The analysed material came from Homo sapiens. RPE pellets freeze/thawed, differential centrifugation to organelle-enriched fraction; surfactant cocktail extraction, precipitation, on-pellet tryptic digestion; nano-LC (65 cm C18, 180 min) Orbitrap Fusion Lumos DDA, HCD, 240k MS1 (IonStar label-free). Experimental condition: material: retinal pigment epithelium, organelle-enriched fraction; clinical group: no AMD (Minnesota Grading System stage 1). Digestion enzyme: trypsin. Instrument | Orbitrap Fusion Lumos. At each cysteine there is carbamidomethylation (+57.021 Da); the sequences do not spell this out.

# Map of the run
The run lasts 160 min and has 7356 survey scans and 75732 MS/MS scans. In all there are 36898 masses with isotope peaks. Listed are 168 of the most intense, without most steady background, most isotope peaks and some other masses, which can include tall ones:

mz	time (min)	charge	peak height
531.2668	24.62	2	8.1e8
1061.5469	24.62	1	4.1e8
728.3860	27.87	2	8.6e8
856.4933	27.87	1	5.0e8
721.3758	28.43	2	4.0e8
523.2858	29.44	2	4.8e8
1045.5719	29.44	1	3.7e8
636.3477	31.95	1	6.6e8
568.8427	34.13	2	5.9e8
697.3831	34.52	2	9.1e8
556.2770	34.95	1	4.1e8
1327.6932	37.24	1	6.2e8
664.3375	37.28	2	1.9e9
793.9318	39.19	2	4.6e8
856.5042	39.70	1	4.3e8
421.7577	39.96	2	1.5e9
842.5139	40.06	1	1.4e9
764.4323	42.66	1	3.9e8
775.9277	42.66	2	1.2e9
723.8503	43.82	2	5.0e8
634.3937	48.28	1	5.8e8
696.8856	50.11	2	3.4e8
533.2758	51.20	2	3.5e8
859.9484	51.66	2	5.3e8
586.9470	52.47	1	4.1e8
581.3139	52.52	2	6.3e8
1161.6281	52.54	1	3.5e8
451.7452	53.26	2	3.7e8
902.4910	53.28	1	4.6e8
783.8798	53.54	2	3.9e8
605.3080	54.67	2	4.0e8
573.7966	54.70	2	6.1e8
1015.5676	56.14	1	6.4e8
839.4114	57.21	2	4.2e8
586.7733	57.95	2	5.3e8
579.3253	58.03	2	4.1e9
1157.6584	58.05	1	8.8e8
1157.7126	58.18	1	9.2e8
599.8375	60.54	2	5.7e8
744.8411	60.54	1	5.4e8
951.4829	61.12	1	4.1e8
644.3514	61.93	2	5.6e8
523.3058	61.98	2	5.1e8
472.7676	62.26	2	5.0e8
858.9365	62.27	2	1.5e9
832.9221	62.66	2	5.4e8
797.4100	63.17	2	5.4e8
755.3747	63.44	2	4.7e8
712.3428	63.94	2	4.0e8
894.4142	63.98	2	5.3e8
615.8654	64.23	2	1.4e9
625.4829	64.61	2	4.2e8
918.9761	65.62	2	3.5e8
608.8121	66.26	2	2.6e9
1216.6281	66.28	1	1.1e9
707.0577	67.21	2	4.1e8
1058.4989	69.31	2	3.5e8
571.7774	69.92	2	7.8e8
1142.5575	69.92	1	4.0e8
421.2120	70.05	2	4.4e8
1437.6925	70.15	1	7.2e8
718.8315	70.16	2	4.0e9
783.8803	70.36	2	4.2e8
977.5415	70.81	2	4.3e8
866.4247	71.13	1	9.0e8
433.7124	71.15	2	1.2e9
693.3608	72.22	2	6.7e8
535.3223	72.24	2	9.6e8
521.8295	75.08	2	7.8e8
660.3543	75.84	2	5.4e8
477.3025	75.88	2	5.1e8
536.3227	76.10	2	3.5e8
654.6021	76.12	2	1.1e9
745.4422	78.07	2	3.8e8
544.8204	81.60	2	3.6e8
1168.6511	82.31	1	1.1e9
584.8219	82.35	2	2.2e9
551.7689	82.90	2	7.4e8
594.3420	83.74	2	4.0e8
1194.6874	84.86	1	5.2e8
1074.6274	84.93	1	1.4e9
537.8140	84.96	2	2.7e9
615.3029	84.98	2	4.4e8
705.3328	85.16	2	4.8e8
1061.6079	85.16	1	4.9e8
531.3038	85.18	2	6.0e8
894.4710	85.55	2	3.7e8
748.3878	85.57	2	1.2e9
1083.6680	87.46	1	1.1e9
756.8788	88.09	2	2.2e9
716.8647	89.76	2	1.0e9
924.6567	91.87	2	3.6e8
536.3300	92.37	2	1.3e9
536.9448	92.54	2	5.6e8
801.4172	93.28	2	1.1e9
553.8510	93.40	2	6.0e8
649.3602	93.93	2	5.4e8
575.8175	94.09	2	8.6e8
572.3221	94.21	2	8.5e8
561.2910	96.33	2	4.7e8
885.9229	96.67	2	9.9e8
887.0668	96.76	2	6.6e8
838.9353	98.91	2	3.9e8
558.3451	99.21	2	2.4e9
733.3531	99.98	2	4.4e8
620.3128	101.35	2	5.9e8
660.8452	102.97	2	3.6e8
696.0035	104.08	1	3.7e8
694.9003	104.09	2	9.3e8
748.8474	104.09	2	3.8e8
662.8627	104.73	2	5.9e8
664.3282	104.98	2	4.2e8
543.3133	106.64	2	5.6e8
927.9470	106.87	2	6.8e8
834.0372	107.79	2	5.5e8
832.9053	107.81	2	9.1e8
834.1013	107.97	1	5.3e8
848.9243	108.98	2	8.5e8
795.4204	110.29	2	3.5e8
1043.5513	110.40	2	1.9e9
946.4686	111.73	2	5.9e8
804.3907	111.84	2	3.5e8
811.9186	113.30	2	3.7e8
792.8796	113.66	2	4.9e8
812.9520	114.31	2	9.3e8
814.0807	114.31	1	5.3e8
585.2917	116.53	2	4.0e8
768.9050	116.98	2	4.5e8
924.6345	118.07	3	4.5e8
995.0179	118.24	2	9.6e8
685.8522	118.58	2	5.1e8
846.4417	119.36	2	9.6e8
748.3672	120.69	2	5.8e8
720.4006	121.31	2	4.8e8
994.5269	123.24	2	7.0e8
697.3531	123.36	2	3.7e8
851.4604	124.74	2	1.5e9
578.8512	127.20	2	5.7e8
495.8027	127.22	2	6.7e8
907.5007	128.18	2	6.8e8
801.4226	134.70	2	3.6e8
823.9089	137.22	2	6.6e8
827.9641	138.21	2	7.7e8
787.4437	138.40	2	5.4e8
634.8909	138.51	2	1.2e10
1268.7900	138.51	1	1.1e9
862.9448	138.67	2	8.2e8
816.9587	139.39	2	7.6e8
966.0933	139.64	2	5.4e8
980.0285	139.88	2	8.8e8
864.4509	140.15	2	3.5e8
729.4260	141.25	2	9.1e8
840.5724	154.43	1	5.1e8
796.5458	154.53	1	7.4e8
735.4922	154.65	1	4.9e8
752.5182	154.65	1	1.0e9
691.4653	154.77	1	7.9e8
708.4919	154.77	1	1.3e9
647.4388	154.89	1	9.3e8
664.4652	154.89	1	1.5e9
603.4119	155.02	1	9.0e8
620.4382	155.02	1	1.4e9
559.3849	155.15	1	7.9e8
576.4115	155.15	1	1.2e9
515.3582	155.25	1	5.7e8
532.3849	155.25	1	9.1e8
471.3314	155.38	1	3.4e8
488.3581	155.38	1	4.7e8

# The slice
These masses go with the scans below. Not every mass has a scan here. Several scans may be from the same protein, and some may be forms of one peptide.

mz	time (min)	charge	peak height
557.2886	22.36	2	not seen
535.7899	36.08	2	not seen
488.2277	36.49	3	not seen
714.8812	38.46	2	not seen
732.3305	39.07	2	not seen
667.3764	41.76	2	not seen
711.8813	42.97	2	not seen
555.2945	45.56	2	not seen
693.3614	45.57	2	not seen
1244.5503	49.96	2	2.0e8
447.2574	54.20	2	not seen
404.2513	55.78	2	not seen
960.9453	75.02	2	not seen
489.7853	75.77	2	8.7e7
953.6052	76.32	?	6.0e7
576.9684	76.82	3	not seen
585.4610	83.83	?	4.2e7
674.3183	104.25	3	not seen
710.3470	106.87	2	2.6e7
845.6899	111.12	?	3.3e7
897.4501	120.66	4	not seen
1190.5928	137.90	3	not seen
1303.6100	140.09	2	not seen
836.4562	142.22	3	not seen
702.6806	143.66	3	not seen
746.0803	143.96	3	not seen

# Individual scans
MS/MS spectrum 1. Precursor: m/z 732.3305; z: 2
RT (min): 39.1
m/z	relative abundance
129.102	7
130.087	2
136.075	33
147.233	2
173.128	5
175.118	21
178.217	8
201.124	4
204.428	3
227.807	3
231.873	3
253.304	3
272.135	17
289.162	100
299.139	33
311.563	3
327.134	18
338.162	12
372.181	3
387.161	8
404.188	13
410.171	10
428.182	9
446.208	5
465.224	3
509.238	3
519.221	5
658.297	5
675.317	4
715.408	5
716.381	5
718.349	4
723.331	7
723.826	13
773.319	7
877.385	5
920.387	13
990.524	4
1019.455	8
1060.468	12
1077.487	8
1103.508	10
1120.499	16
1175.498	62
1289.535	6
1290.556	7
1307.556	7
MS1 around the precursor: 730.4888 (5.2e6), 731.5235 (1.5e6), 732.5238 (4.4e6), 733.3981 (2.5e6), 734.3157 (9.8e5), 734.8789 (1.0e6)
Sequence: YYTVFDRDN[+0.9840]NR
P(correct): 99%
Protein: Cathepsin D (CTSD, P07339)
Ion assignments: [(289.162, "y(2)"), (1175.498, "b(9)"), (136.075, "imm(Y)"), (299.139, "a(2)"), (175.118, "y(1)"), (327.134, "b(2)"), (272.135, "y(2)-NH3"), (1120.499, "y(9)-NH3"), (920.387, "y(7)-NH3"), (404.188, "y(3)"), (1060.468, "b(8)"), (338.162, "y(5)^2"), (410.171, "b(3)-H2O"), (428.182, "b(3)"), (387.161, "y(3)-NH3"), (1019.455, "y(8)-NH3"), (773.319, "y(6)-NH3"), (723.331, "p-H2O^2"), (1289.535, "b(10)"), (173.128, "int(TV-CO)"), (658.297, "y(5)-NH3"), (519.221, "y(4)"), (201.124, "int(TV)"), (675.317, "y(5)"), (509.238, "b(4)-H2O")]

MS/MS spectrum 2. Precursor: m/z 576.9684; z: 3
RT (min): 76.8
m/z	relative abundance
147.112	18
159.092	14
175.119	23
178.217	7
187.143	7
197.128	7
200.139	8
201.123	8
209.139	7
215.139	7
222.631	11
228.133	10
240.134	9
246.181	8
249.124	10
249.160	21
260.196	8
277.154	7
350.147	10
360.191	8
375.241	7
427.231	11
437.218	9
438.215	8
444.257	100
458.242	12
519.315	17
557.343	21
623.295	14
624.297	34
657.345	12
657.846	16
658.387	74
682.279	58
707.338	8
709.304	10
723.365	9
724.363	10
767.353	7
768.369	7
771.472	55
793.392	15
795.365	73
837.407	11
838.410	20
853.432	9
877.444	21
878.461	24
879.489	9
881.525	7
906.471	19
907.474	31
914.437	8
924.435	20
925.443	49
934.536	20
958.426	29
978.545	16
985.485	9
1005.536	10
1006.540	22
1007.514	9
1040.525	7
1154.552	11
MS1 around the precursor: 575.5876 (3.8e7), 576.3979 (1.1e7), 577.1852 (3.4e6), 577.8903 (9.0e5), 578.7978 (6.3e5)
Sequence: HVDDTNLYLTIPTAR
P(correct): 99%
Protein: Retinol-binding protein 3 (RBP3, P10745)
Ion assignments: [(444.257, "y(4)"), (658.387, "y(6)"), (795.365, "b(7)"), (682.279, "b(6)"), (771.472, "y(7)"), (958.426, "b(8)"), (175.119, "y(1)"), (249.160, "int(LY-CO)"), (557.343, "y(5)"), (934.536, "y(8)"), (427.231, "y(4)-NH3"), (222.631, "y(4)^2"), (1154.552, "b(10)-H2O"), (228.133, "int(NL)"), (200.139, "int(NL-CO)"), (215.139, "int(LT)"), (197.128, "int(LT-H2O)"), (277.154, "int(LY)"), (209.139, "a(2)"), (187.143, "int(LT-CO)")]

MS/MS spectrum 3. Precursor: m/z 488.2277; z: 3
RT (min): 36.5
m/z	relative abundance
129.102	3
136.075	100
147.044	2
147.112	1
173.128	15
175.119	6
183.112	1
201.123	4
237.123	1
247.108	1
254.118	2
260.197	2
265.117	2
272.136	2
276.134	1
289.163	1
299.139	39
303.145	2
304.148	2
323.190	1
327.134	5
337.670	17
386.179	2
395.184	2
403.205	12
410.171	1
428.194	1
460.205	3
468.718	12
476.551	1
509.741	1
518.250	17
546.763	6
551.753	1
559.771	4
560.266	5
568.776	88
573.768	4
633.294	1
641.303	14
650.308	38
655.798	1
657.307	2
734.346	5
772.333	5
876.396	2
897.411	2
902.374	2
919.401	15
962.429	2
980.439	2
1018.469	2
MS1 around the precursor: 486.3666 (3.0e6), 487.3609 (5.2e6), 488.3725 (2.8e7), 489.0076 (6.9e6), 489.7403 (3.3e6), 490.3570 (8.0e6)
Compared with scan 1, the neutral mass is about 0.99 Da lighter. Shared peaks include that scan's b(2), y(1) and y(2). Moved by the same mass, divided by the ion's charge: that scan's y(3) to 403.205, y(5)^2 to 337.670.
Sequence: YYTVFDRDNNR
P(correct): 99%
Protein: Cathepsin D (CTSD, P07339)
Ion assignments: [(136.075, "imm(Y)"), (568.776, "y(9)^2"), (299.139, "a(2)"), (650.308, "y(10)^2"), (518.250, "y(8)^2"), (337.670, "y(5)^2"), (919.401, "y(7)-NH3"), (173.128, "int(TV-CO)"), (641.303, "y(10)-H2O^2"), (403.205, "y(3)"), (468.718, "y(7)^2"), (175.119, "y(1)"), (560.266, "y(9)-NH3^2"), (327.134, "b(2)"), (772.333, "y(6)-NH3"), (201.123, "int(TV)"), (559.771, "y(9)-H2O^2"), (460.205, "y(7)-NH3^2"), (1018.469, "y(8)-NH3"), (395.184, "y(6)^2"), (657.307, "y(5)-NH3"), (265.117, "int(YT)"), (272.136, "y(2)-NH3"), (386.179, "y(3)-NH3"), (247.108, "int(YT-H2O)"), (237.123, "int(YT-CO)"), (410.171, "b(3)-H2O"), (289.163, "y(2)"), (509.741, "y(8)-NH3^2"), (183.112, "int(TV-H2O)")]

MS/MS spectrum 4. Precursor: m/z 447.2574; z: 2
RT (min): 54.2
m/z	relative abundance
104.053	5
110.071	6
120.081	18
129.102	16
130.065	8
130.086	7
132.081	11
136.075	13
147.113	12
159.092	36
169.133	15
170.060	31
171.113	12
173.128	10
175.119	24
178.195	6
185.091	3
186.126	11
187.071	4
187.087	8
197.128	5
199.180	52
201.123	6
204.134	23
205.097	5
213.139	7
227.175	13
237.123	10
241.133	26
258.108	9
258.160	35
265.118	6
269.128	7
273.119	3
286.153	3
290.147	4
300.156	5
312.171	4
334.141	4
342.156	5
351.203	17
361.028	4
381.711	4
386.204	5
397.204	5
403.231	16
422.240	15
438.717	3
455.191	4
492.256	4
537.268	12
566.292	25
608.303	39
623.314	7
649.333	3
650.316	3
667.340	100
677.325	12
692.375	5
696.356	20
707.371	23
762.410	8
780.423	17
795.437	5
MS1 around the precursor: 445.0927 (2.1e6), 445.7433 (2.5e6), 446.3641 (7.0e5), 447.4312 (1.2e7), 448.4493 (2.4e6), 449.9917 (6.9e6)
Sequence: LLTYLDR
P(correct): 99%
Protein: NBAS subunit of NRZ tethering complex (NBAS, A2RRP1)
Ion assignments: [(667.340, "y(5)"), (199.180, "a(2)"), (566.292, "y(4)"), (175.119, "y(1)"), (780.423, "y(6)"), (403.231, "y(3)"), (227.175, "b(2)"), (136.075, "imm(Y)"), (762.410, "y(6)-H2O"), (386.204, "y(3)-NH3"), (381.711, "y(6)-H2O^2"), (290.147, "y(2)"), (649.333, "y(5)-H2O"), (273.119, "y(2)-NH3"), (650.316, "y(5)-NH3")]
Likely also present: WVADAFGK/2 at m/z 447.23, with y(1) 147.113, y(2) 204.134, b(2) 286.153, y(3) 351.203, y(4) 422.240, y(5) 537.268, y(6) 608.303, y(7) 707.371

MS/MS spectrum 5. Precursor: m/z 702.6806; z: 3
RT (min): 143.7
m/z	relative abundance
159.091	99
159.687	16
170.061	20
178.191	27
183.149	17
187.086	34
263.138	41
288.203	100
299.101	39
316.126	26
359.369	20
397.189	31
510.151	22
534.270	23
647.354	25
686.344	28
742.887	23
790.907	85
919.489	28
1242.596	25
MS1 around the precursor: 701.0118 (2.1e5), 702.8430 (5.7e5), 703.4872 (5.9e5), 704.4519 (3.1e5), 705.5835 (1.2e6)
Sequence: [-17.0265]-QVWEPLQDTEHLIMDLR
P(correct): 90%
Protein: Retinol-binding protein 3 (RBP3, P10745)
Ion assignments: [(288.203, "y(2)"), (159.091, "imm(W)"), (790.907, "y(13)^2"), (397.189, "b(3)"), (316.126, "int(WE)"), (647.354, "y(5)"), (534.270, "y(4)")]

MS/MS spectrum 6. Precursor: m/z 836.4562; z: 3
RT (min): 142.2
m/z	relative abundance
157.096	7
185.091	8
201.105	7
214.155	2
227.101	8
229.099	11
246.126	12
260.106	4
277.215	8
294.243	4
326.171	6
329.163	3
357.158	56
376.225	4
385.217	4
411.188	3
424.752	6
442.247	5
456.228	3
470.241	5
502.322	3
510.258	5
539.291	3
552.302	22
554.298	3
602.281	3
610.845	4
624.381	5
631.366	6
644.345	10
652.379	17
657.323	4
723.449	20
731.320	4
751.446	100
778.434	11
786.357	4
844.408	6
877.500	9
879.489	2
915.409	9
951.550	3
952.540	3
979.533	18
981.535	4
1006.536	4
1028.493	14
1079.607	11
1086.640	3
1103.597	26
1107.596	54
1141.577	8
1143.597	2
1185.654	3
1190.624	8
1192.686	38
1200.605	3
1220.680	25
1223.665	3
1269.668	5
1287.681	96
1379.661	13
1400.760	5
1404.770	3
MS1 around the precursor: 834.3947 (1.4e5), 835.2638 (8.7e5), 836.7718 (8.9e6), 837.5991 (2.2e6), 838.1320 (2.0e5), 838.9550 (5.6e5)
Sequence: DRIPGIVPMQIPSPEVFEELIK
P(correct): 99%
Protein: Retinol-binding protein 3 (RBP3, P10745)
Ion assignments: [(751.446, "b(7)"), (1287.681, "y(11)"), (357.158, "int(PMQ)"), (1107.596, "b(10)"), (1192.686, "a(11)"), (1103.597, "y(9)"), (1220.680, "b(11)"), (552.302, "y(9)^2"), (723.449, "a(7)"), (979.533, "b(9)"), (652.379, "b(6)"), (778.434, "y(6)"), (229.099, "int(PM)"), (1079.607, "a(10)"), (644.345, "y(11)^2"), (877.500, "y(7)"), (1190.624, "y(10)"), (227.101, "int(PE)"), (185.091, "int(PS)"), (157.096, "int(PS-CO)"), (201.105, "int(PM-CO)"), (326.171, "int(PEV)"), (424.752, "b(8)^2"), (631.366, "y(5)"), (1269.668, "y(11)-H2O"), (510.258, "int(PSPEV)"), (1400.760, "y(12)"), (624.381, "a(6)"), (470.241, "int(PMQI)"), (731.320, "int(PEVFEE)"), (1006.536, "y(8)"), (376.225, "b(7)^2"), (260.106, "int(MQ)"), (657.323, "int(PSPEVF)"), (610.845, "b(11)^2"), (385.217, "b(3)"), (554.298, "b(10)^2"), (456.228, "int(VPMQ)"), (502.322, "y(4)"), (411.188, "int(PSPE)"), (539.291, "b(5)"), (1404.770, "b(13)"), (602.281, "int(PEVFE)")]

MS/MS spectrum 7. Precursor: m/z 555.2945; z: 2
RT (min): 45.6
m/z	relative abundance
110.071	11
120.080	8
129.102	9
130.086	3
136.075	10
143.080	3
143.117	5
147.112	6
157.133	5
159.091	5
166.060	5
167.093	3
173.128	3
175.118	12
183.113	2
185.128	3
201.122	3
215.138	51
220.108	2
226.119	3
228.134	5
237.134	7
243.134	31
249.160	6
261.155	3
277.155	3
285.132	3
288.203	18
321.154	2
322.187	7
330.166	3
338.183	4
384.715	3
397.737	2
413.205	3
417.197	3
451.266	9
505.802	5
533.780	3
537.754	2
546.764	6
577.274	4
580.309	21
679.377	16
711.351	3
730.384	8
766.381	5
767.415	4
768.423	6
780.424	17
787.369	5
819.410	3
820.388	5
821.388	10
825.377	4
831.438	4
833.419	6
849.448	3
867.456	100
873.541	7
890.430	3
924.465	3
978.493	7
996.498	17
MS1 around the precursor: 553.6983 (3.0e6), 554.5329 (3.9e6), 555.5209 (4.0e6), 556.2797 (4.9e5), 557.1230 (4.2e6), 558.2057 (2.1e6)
Sequence: LESTVEIYR
P(correct): 99%
Protein: Protein Hook homolog 1 (HOOK1, Q9UJC3)
Ion assignments: [(867.456, "y(7)"), (215.138, "a(2)"), (243.134, "b(2)"), (580.309, "y(4)"), (780.424, "y(6)"), (996.498, "y(8)"), (679.377, "y(5)"), (175.118, "y(1)"), (136.075, "imm(Y)"), (451.266, "y(3)"), (978.493, "y(8)-H2O"), (249.160, "int(IY-CO)"), (338.183, "y(2)"), (849.448, "y(7)-H2O"), (330.166, "b(3)"), (277.155, "int(IY)"), (417.197, "int(ESTV)"), (173.128, "int(TV-CO)"), (201.122, "int(TV)"), (413.205, "b(4)-H2O"), (321.154, "y(2)-NH3"), (183.113, "int(TV-H2O)")]

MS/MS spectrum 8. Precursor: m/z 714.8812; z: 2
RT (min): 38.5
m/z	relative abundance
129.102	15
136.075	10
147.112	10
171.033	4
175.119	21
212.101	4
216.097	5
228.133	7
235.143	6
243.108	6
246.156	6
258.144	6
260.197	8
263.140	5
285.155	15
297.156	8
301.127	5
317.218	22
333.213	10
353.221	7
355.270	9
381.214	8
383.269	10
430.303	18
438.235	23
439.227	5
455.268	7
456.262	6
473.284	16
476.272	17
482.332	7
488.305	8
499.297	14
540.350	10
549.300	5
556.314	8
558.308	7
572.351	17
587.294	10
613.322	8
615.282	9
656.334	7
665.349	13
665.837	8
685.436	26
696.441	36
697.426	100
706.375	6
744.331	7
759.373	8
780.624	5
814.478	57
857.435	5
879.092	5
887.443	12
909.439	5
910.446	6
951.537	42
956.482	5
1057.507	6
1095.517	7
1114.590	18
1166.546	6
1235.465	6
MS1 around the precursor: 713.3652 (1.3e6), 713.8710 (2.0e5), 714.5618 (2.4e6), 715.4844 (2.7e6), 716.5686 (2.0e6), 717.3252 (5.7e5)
Sequence: VSQYHELVVQAR
P(correct): 99%
Protein: MICOS complex subunit MIC60 (IMMT, Q16891)
Ion assignments: [(814.478, "y(7)"), (951.537, "y(8)"), (685.436, "y(6)"), (175.119, "y(1)"), (1114.590, "y(9)"), (476.272, "y(8)^2"), (572.351, "y(5)"), (473.284, "y(4)"), (665.349, "y(11)^2"), (136.075, "imm(Y)"), (613.322, "y(10)-NH3^2"), (297.156, "b(3)-H2O"), (744.331, "b(6)"), (246.156, "y(2)"), (706.375, "p-NH3^2"), (956.482, "b(8)")]

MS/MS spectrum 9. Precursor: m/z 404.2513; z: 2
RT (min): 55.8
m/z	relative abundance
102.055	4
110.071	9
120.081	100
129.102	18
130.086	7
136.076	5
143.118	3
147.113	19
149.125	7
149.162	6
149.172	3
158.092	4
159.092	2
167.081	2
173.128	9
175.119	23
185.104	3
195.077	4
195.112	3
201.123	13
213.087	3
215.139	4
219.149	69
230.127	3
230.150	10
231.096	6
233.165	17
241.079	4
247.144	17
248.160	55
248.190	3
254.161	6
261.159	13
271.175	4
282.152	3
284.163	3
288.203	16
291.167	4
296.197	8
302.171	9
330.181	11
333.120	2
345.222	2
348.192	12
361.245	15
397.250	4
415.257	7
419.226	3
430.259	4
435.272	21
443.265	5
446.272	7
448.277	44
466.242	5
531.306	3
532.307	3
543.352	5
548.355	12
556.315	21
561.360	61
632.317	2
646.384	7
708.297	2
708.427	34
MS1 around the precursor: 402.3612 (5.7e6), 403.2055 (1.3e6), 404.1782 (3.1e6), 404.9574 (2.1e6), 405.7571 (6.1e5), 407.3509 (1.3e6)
Sequence: VFISITK
P(correct): 99%
Protein: Ceramide synthase 5 (CERS5, Q8N5B7)
Ion assignments: [(120.081, "imm(F)"), (219.149, "a(2)"), (561.360, "y(5)"), (248.160, "y(2)"), (448.277, "y(4)"), (708.427, "y(6)"), (147.113, "y(1)"), (129.102, "y(1)-H2O"), (233.165, "int(FI-CO)"), (247.144, "b(2)"), (361.245, "y(3)"), (261.159, "int(FI)"), (201.123, "int(IS)"), (348.192, "int(FIS)"), (330.181, "int(FIS-H2O)"), (230.150, "y(2)-H2O"), (302.171, "int(SIT)"), (173.128, "int(IS-CO)"), (130.086, "y(1)-NH3"), (415.257, "int(ISIT)"), (543.352, "y(5)-H2O"), (215.139, "int(IT)"), (284.163, "int(SIT-H2O)")]

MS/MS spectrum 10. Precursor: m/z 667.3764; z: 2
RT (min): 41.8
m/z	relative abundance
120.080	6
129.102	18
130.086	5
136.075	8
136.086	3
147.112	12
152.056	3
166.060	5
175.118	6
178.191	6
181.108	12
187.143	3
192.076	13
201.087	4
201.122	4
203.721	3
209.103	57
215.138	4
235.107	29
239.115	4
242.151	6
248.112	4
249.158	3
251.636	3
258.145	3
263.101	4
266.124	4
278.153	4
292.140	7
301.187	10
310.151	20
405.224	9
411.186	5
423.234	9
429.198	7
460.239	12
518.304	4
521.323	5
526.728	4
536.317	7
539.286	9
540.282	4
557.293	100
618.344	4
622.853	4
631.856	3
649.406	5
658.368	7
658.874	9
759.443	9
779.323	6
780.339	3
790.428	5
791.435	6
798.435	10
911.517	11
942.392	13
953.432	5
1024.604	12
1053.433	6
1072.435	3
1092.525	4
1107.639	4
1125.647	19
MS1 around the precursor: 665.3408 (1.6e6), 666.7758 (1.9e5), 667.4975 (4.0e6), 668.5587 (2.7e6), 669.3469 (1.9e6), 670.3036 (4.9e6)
Sequence: AHTLILQPPSEK
P(correct): 99%
Protein: Endoplasmic reticulum transmembrane helix translocase (ATP13A1, Q9HD20)
Ion assignments: [(557.293, "y(5)"), (209.103, "b(2)"), (310.151, "b(3)"), (1125.647, "y(10)"), (129.102, "y(1)-H2O"), (147.112, "y(1)"), (460.239, "y(4)"), (181.108, "a(2)"), (1024.604, "y(9)"), (911.517, "y(8)"), (798.435, "y(7)"), (405.224, "b(4)-H2O"), (423.234, "b(4)"), (759.443, "b(7)-H2O"), (658.874, "p-H2O^2 M+1"), (539.286, "y(5)-H2O"), (292.140, "b(3)-H2O"), (658.368, "p-H2O^2"), (536.317, "b(5)"), (242.151, "int(LQ)"), (649.406, "b(6)"), (130.086, "y(1)-NH3"), (411.186, "int(PPSE)"), (215.138, "int(TL)"), (518.304, "b(5)-H2O"), (1107.639, "y(10)-H2O"), (622.853, "y(11)-H2O^2"), (239.115, "int(HT)"), (631.856, "y(11)^2"), (258.145, "y(2)-H2O"), (187.143, "int(TL-CO)")]

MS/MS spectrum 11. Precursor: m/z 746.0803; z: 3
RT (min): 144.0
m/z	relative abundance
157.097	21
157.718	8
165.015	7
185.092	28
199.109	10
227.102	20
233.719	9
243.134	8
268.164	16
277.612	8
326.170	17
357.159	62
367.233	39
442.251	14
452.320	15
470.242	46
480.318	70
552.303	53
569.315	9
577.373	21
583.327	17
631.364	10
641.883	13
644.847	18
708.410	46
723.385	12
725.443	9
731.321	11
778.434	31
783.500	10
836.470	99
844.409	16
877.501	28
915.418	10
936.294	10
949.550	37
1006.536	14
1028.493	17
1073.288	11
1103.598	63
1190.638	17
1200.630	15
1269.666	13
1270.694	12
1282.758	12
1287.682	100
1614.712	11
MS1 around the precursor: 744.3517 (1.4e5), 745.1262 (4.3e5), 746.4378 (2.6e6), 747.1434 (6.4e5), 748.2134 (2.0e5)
Compared with scan 6, this peptide measures about 271.13 Da lighter. Recurring here: scan 6's y(5), y(6), y(7), y(8), y(9), y(9)^2, y(10) and y(11). Shifted by that mass: scan 6's b(5) to 268.164 (b(3) here), b(7) to 480.318 (b(5) here), b(9) to 708.410 (b(7) here), b(10) to 836.470 (b(8) here), b(11) to 949.550 (b(9) here).
Sequence: IPGIVPMQIPSPEVFEELIK
P(correct): 95%
Protein: Retinol-binding protein 3 (RBP3, P10745)
Ion assignments: [(1287.682, "y(11)"), (836.470, "b(8)"), (480.318, "b(5)"), (1103.598, "y(9)"), (357.159, "int(PMQ)"), (552.303, "y(9)^2"), (470.242, "int(PMQI)"), (708.410, "b(7)"), (367.233, "int(PGIV)"), (949.550, "b(9)"), (778.434, "y(6)"), (185.092, "int(PS)"), (877.501, "y(7)"), (157.097, "int(PS-CO)"), (577.373, "b(6)"), (227.102, "int(PE)"), (1190.638, "y(10)"), (326.170, "int(PEV)"), (268.164, "b(3)"), (452.320, "a(5)"), (1006.536, "y(8)"), (1269.666, "y(11)-H2O"), (731.321, "int(PEVFEE)"), (631.364, "y(5)"), (199.109, "int(PE-CO)"), (243.134, "int(EL)")]

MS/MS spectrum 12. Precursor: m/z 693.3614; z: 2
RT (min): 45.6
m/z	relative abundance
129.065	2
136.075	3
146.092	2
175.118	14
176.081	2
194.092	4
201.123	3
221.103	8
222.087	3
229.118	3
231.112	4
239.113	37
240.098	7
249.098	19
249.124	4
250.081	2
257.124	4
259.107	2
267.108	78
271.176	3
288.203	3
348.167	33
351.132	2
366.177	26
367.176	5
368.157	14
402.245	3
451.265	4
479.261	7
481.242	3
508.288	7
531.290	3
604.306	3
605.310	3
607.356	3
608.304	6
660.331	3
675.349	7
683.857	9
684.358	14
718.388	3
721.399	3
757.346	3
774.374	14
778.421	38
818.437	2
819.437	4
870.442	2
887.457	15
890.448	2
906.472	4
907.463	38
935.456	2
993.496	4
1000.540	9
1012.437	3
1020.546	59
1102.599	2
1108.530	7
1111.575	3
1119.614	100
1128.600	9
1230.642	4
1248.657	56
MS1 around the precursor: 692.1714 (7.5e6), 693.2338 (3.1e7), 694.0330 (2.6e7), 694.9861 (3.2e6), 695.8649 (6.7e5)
Sequence: HEVLEGNVGYLR
P(correct): 99%
Protein: Retinol-binding protein 3 (RBP3, P10745)
Ion assignments: [(1119.614, "y(10)"), (267.108, "b(2)"), (1020.546, "y(9)"), (1248.657, "y(11)"), (907.463, "y(8)"), (778.421, "y(7)"), (239.113, "a(2)"), (348.167, "b(3)-H2O"), (366.177, "b(3)"), (249.098, "b(2)-H2O"), (175.118, "y(1)"), (684.358, "p-H2O^2"), (479.261, "b(4)"), (508.288, "y(4)"), (608.304, "b(5)"), (451.265, "y(3)"), (1230.642, "y(11)-H2O"), (721.399, "y(6)"), (607.356, "y(5)"), (201.123, "int(EV-CO)"), (271.176, "y(2)-NH3"), (229.118, "int(EV)"), (288.203, "y(2)"), (136.075, "imm(Y)"), (1102.599, "y(10)-NH3"), (935.456, "b(9)")]

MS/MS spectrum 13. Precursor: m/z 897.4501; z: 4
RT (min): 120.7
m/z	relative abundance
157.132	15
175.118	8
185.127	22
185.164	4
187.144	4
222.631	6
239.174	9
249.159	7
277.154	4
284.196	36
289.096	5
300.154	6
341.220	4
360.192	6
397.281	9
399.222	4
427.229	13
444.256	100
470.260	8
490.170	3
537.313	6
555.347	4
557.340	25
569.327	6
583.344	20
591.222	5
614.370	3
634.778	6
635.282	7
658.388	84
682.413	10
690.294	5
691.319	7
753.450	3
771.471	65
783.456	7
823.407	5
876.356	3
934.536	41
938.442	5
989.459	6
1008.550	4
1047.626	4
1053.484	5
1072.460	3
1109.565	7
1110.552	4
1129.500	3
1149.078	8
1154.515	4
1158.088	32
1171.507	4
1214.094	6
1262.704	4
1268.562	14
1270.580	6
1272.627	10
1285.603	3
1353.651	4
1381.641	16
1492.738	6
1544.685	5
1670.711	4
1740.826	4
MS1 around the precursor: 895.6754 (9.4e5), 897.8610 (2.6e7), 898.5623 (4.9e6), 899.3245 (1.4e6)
Against scan 2, the neutral mass is about 1857.89 Da heavier. Shared peaks include that scan's y(1), y(4), y(4)^2, y(5), y(6), y(7) and y(8).
Sequence: ALVIGEVTSGGCQPPQTYHVDDTNLYLTIPTAR
P(correct): 99%
Protein: Retinol-binding protein 3 (RBP3, P10745)
Ion assignments: [(444.256, "y(4)"), (658.388, "y(6)"), (771.471, "y(7)"), (934.536, "y(8)"), (284.196, "b(3)"), (1158.088, "y(20)^2"), (557.340, "y(5)"), (185.127, "b(2)"), (583.344, "b(6)"), (157.132, "a(2)"), (427.229, "y(4)-NH3"), (682.413, "b(7)"), (1272.627, "b(13)"), (397.281, "b(4)"), (175.118, "y(1)"), (1149.078, "y(20)-H2O^2"), (783.456, "b(8)"), (249.159, "int(LY-CO)"), (1109.565, "y(19)^2"), (222.631, "y(4)^2"), (1270.580, "b(24)^2"), (1492.738, "y(13)"), (300.154, "int(IGE)"), (289.096, "int(CQ)"), (277.154, "int(LY)"), (1154.515, "b(22)-NH3^2"), (1262.704, "y(11)"), (1047.626, "y(9)"), (399.222, "int(VIGE)"), (555.347, "a(6)"), (753.450, "y(7)-H2O")]

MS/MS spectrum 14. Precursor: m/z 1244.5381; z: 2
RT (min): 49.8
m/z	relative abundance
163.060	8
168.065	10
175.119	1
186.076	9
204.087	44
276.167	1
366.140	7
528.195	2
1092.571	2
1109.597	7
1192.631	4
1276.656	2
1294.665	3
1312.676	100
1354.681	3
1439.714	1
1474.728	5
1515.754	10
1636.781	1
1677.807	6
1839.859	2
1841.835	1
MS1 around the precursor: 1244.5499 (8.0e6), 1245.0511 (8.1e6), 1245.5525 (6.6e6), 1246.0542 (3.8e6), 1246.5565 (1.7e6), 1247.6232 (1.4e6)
Sequence: GSLSYLN[+1378.4757]VTR
P(correct): 90%
Protein: Cathepsin D (CTSD, P07339)
Ion assignments: [(1312.676, "Y1"), (204.087, "HexNAc oxonium"), (168.065, "HexNAc-2H2O oxonium"), (1515.754, "Y2"), (186.076, "HexNAc-H2O oxonium"), (366.140, "HexHexNAc oxonium"), (1109.597, "Y0"), (1677.807, "Y3"), (1839.859, "Y4"), (528.195, "Hex2HexNAc oxonium"), (276.167, "y(2)"), (175.119, "y(1)")]

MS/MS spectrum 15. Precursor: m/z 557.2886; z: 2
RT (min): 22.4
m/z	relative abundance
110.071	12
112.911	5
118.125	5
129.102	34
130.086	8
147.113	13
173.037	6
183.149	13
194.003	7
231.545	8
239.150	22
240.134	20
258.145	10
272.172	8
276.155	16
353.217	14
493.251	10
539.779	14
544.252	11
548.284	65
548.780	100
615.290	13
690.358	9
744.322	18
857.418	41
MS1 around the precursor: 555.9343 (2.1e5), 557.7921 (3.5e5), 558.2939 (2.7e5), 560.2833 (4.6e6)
Sequence: QKLEAHMEK
P(correct): 99%
Protein: Protein Hook homolog 1 (HOOK1, Q9UJC3)
Ion assignments: [(548.780, "p-NH3^2"), (548.284, "p-H2O^2"), (857.418, "y(7)"), (129.102, "y(1)-H2O"), (239.150, "b(2)-H2O"), (240.134, "b(2)-NH3"), (744.322, "y(6)"), (276.155, "y(2)"), (353.217, "b(3)-NH3"), (147.113, "y(1)"), (615.290, "y(5)"), (110.071, "imm(H)"), (544.252, "y(4)"), (493.251, "y(8)^2"), (258.145, "y(2)-H2O"), (690.358, "b(6)-NH3"), (130.086, "y(1)-NH3")]

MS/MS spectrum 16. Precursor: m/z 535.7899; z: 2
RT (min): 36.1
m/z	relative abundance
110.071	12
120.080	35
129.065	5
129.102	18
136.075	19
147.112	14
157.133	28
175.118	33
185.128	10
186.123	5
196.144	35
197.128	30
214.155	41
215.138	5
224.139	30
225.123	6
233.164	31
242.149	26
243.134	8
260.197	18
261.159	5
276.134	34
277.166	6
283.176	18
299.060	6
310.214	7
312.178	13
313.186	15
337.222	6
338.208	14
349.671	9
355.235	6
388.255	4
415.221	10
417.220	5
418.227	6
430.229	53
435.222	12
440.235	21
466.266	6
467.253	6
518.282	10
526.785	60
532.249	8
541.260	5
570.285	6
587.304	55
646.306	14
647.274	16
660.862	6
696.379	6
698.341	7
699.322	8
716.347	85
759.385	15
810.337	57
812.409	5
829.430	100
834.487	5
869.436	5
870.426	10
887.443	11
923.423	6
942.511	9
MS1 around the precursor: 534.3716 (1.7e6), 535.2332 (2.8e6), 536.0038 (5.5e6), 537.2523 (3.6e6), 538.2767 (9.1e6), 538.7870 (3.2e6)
Sequence: QLIEFQHR
P(correct): 99%
Protein: Protein Hook homolog 1 (HOOK1, Q9UJC3)
Ion assignments: [(829.430, "y(6)"), (716.347, "y(5)"), (526.785, "p-H2O^2"), (587.304, "y(4)"), (214.155, "a(2)"), (120.080, "imm(F)"), (276.134, "int(FQ)"), (175.118, "y(1)"), (224.139, "b(2)-H2O"), (242.149, "b(2)"), (440.235, "y(3)"), (338.208, "b(3)-NH3"), (312.178, "y(2)"), (110.071, "imm(H)"), (415.221, "y(6)^2"), (349.671, "y(5)-H2O^2"), (942.511, "y(7)"), (699.322, "y(5)-NH3"), (243.134, "int(IE)"), (698.341, "y(5)-H2O"), (355.235, "b(3)"), (467.253, "b(4)-NH3"), (225.123, "b(2)-NH3"), (337.222, "b(3)-H2O"), (466.266, "b(4)-H2O"), (215.138, "int(IE-CO)"), (812.409, "y(6)-NH3")]

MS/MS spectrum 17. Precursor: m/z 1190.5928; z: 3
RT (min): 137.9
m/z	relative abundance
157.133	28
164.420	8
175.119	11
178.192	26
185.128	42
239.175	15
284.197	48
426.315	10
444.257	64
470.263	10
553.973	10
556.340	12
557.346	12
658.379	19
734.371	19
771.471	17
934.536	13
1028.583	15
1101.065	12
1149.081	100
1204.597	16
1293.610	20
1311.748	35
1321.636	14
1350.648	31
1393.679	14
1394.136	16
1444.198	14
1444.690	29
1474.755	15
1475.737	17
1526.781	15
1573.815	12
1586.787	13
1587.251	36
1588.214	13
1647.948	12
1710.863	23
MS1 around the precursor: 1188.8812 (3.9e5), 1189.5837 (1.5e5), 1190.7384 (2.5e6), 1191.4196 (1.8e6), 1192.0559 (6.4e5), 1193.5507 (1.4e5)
Sequence: ALVIGEVTSGGCQPPQTYHVDDTN[-17.0265]LYLTIPTAR
P(correct): 35%
Protein: Retinol-binding protein 3 (RBP3, P10745), if the peptide is right
Ion assignments: [(444.257, "y(4)"), (284.197, "b(3)"), (185.128, "b(2)"), (1587.251, "y(29)^2"), (1350.648, "y(24)^2"), (1444.690, "y(26)^2"), (157.133, "a(2)"), (1293.610, "y(22)^2"), (658.379, "y(6)"), (771.471, "y(7)"), (1475.737, "y(13)"), (1204.597, "y(21)-H2O^2"), (1394.136, "y(25)^2"), (934.536, "y(8)"), (1101.065, "y(19)^2"), (557.346, "y(5)"), (175.119, "y(1)")]

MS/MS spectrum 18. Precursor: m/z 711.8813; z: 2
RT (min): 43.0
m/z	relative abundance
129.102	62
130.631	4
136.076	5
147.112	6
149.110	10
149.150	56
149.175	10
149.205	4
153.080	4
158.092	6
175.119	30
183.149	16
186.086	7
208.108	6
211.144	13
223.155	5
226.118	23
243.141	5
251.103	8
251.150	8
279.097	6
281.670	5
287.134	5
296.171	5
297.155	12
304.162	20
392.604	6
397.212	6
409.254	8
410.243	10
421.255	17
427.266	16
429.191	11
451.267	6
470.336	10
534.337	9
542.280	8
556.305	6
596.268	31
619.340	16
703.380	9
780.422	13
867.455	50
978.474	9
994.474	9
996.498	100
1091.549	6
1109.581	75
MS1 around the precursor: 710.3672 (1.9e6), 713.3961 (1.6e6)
Compared with scan 7, the neutral mass is about 313.17 Da heavier. Shared peaks include scan 7's y(1), y(3), y(6), y(7) and y(8). Moved by the same mass: that scan's b(2) to 556.305 (b(5) here).
Sequence: ANKLESTVEIYR
P(correct): 99%
Protein: Protein Hook homolog 1 (HOOK1, Q9UJC3)
Ion assignments: [(996.498, "y(8)"), (1109.581, "y(9)"), (867.455, "y(7)"), (175.119, "y(1)"), (427.266, "b(4)"), (619.340, "y(10)^2"), (780.422, "y(6)"), (297.155, "b(3)-NH3"), (410.243, "b(4)-NH3"), (409.254, "b(4)-H2O"), (186.086, "b(2)"), (451.267, "y(3)"), (158.092, "a(2)"), (556.305, "b(5)"), (296.171, "b(3)-H2O"), (136.076, "imm(Y)")]

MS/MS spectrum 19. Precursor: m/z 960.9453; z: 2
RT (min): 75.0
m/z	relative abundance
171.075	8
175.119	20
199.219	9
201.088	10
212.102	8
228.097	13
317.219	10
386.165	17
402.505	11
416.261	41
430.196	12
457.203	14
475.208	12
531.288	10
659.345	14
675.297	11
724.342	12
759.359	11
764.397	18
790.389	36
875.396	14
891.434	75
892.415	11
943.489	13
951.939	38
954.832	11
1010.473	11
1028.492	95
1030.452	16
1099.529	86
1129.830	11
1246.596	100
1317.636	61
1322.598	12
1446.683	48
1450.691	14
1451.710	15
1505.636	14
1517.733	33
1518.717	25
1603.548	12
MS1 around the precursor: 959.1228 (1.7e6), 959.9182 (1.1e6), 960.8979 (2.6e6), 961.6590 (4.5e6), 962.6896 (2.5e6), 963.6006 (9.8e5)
Sequence: TSGSAAEAFAHTMQDLQR
P(correct): 99%
Protein: Retinol-binding protein 3 (RBP3, P10745)
Ion assignments: [(1246.596, "y(10)"), (1028.492, "y(8)"), (1099.529, "y(9)"), (891.434, "y(7)"), (1317.636, "y(11)"), (1446.683, "y(12)"), (416.261, "y(3)"), (951.939, "p-H2O^2"), (790.389, "y(6)"), (1517.733, "y(13)"), (175.119, "y(1)"), (386.165, "b(5)-H2O"), (1030.452, "b(11)"), (457.203, "b(6)-H2O"), (659.345, "y(5)"), (1505.636, "b(15)"), (875.396, "b(10)-H2O"), (228.097, "b(3)-H2O"), (475.208, "b(6)"), (675.297, "b(8)"), (759.359, "y(13)^2"), (1010.473, "y(8)-H2O"), (531.288, "y(4)"), (201.088, "int(AE)"), (171.075, "b(2)-H2O")]

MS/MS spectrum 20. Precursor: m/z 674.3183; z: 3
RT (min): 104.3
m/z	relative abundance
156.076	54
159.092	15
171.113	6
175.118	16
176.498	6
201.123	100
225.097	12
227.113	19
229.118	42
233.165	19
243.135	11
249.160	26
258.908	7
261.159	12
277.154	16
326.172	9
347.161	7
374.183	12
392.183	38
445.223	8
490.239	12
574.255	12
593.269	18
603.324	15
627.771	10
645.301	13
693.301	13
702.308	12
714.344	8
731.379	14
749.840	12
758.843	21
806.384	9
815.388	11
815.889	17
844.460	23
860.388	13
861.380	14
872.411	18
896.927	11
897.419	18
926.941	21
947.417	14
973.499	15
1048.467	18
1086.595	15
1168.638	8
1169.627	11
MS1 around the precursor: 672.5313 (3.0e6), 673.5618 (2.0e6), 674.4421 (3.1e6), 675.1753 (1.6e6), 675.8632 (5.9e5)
Sequence: DLYILMSHTSGSAAEAFAH
P(correct): 99%
Protein: Retinol-binding protein 3 (RBP3, P10745)
Ion assignments: [(201.123, "a(2)"), (156.076, "y(1)"), (229.118, "b(2)"), (392.183, "b(3)"), (249.160, "int(LY-CO)"), (758.843, "y(15)^2"), (227.113, "y(2)"), (593.269, "y(12)^2"), (1048.467, "y(11)"), (815.889, "y(16)^2 M+1"), (277.154, "int(LY)"), (973.499, "b(8)"), (947.417, "y(10)"), (731.379, "b(6)-H2O"), (693.301, "y(14)-H2O^2"), (860.388, "y(9)"), (645.301, "y(6)"), (749.840, "y(15)-H2O^2"), (225.097, "int(SH)"), (574.255, "y(5)"), (374.183, "y(3)"), (702.308, "y(14)^2"), (815.388, "y(16)^2"), (896.927, "y(17)^2"), (627.771, "y(13)-H2O^2"), (806.384, "y(16)-H2O^2"), (445.223, "y(4)")]

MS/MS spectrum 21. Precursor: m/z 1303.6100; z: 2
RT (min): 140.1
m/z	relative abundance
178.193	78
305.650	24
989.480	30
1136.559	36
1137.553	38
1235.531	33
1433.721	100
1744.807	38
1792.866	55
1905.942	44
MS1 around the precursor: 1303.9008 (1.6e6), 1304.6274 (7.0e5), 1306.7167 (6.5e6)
Sequence: ENDDQVLSASNPTVFNFYNYLR
P(correct): 60%
Protein: DmX-like protein 1 (DMXL1, Q9Y485), if the peptide is right
Ion assignments: [(1433.721, "y(11)"), (1792.866, "y(15)"), (1905.942, "y(16)"), (1137.553, "y(8) M+1"), (1136.559, "y(8)"), (989.480, "y(7)")]

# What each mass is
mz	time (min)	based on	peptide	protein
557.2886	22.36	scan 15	QKLEAHMEK	HOOK1
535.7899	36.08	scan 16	QLIEFQHR	HOOK1
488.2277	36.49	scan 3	YYTVFDRDNNR	CTSD
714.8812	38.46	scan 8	VSQYHELVVQAR	IMMT
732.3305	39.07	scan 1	YYTVFDRDN[+0.9840]NR	CTSD
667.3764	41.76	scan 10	AHTLILQPPSEK	ATP13A1
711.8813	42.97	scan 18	ANKLESTVEIYR	HOOK1
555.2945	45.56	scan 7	LESTVEIYR	HOOK1
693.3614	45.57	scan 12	HEVLEGNVGYLR	RBP3
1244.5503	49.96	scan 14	GSLSYLN[+1378.4757]VTR	CTSD
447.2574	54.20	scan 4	LLTYLDR	NBAS
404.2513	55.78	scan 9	VFISITK	CERS5
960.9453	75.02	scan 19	TSGSAAEAFAHTMQDLQR	RBP3
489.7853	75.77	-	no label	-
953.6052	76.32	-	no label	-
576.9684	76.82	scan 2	HVDDTNLYLTIPTAR	RBP3
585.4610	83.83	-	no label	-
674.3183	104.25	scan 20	DLYILMSHTSGSAAEAFAH	RBP3
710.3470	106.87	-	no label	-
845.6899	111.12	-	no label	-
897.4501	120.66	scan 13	ALVIGEVTSGGCQPPQTYHVDDTNLYLTIPTAR	RBP3
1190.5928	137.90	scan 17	ALVIGEVTSGGCQPPQTYHVDDTN[-17.0265]LYLTIPTAR (only a guess)	RBP3, if the peptide is right
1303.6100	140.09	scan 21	ENDDQVLSASNPTVFNFYNYLR (uncertain)	DMXL1, if the peptide is right
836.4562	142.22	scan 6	DRIPGIVPMQIPSPEVFEELIK	RBP3
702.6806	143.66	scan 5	[-17.0265]-QVWEPLQDTEHLIMDLR	RBP3
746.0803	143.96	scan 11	IPGIVPMQIPSPEVFEELIK	RBP3

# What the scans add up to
- Scans 1, 3 and 14: 2 peptides of Cathepsin D (CTSD, P07339). These scans cover residues 257-266 and 393-403 of its 412 residues.
- Scans 2, 5, 6, 11, 12, 13, 19 and 20: 8 peptides of Retinol-binding protein 3 (RBP3, P10745). These scans cover residues 123-134, 463-479, 839-864, 1009-1030 and 1164-1196 of its 1247 residues. Scan 17 may belong here too.
- Scans 7, 15, 16 and 18: 4 peptides of Protein Hook homolog 1 (HOOK1, Q9UJC3). These scans cover residues 281-288, 316-327 and 548-556 of its 728 residues.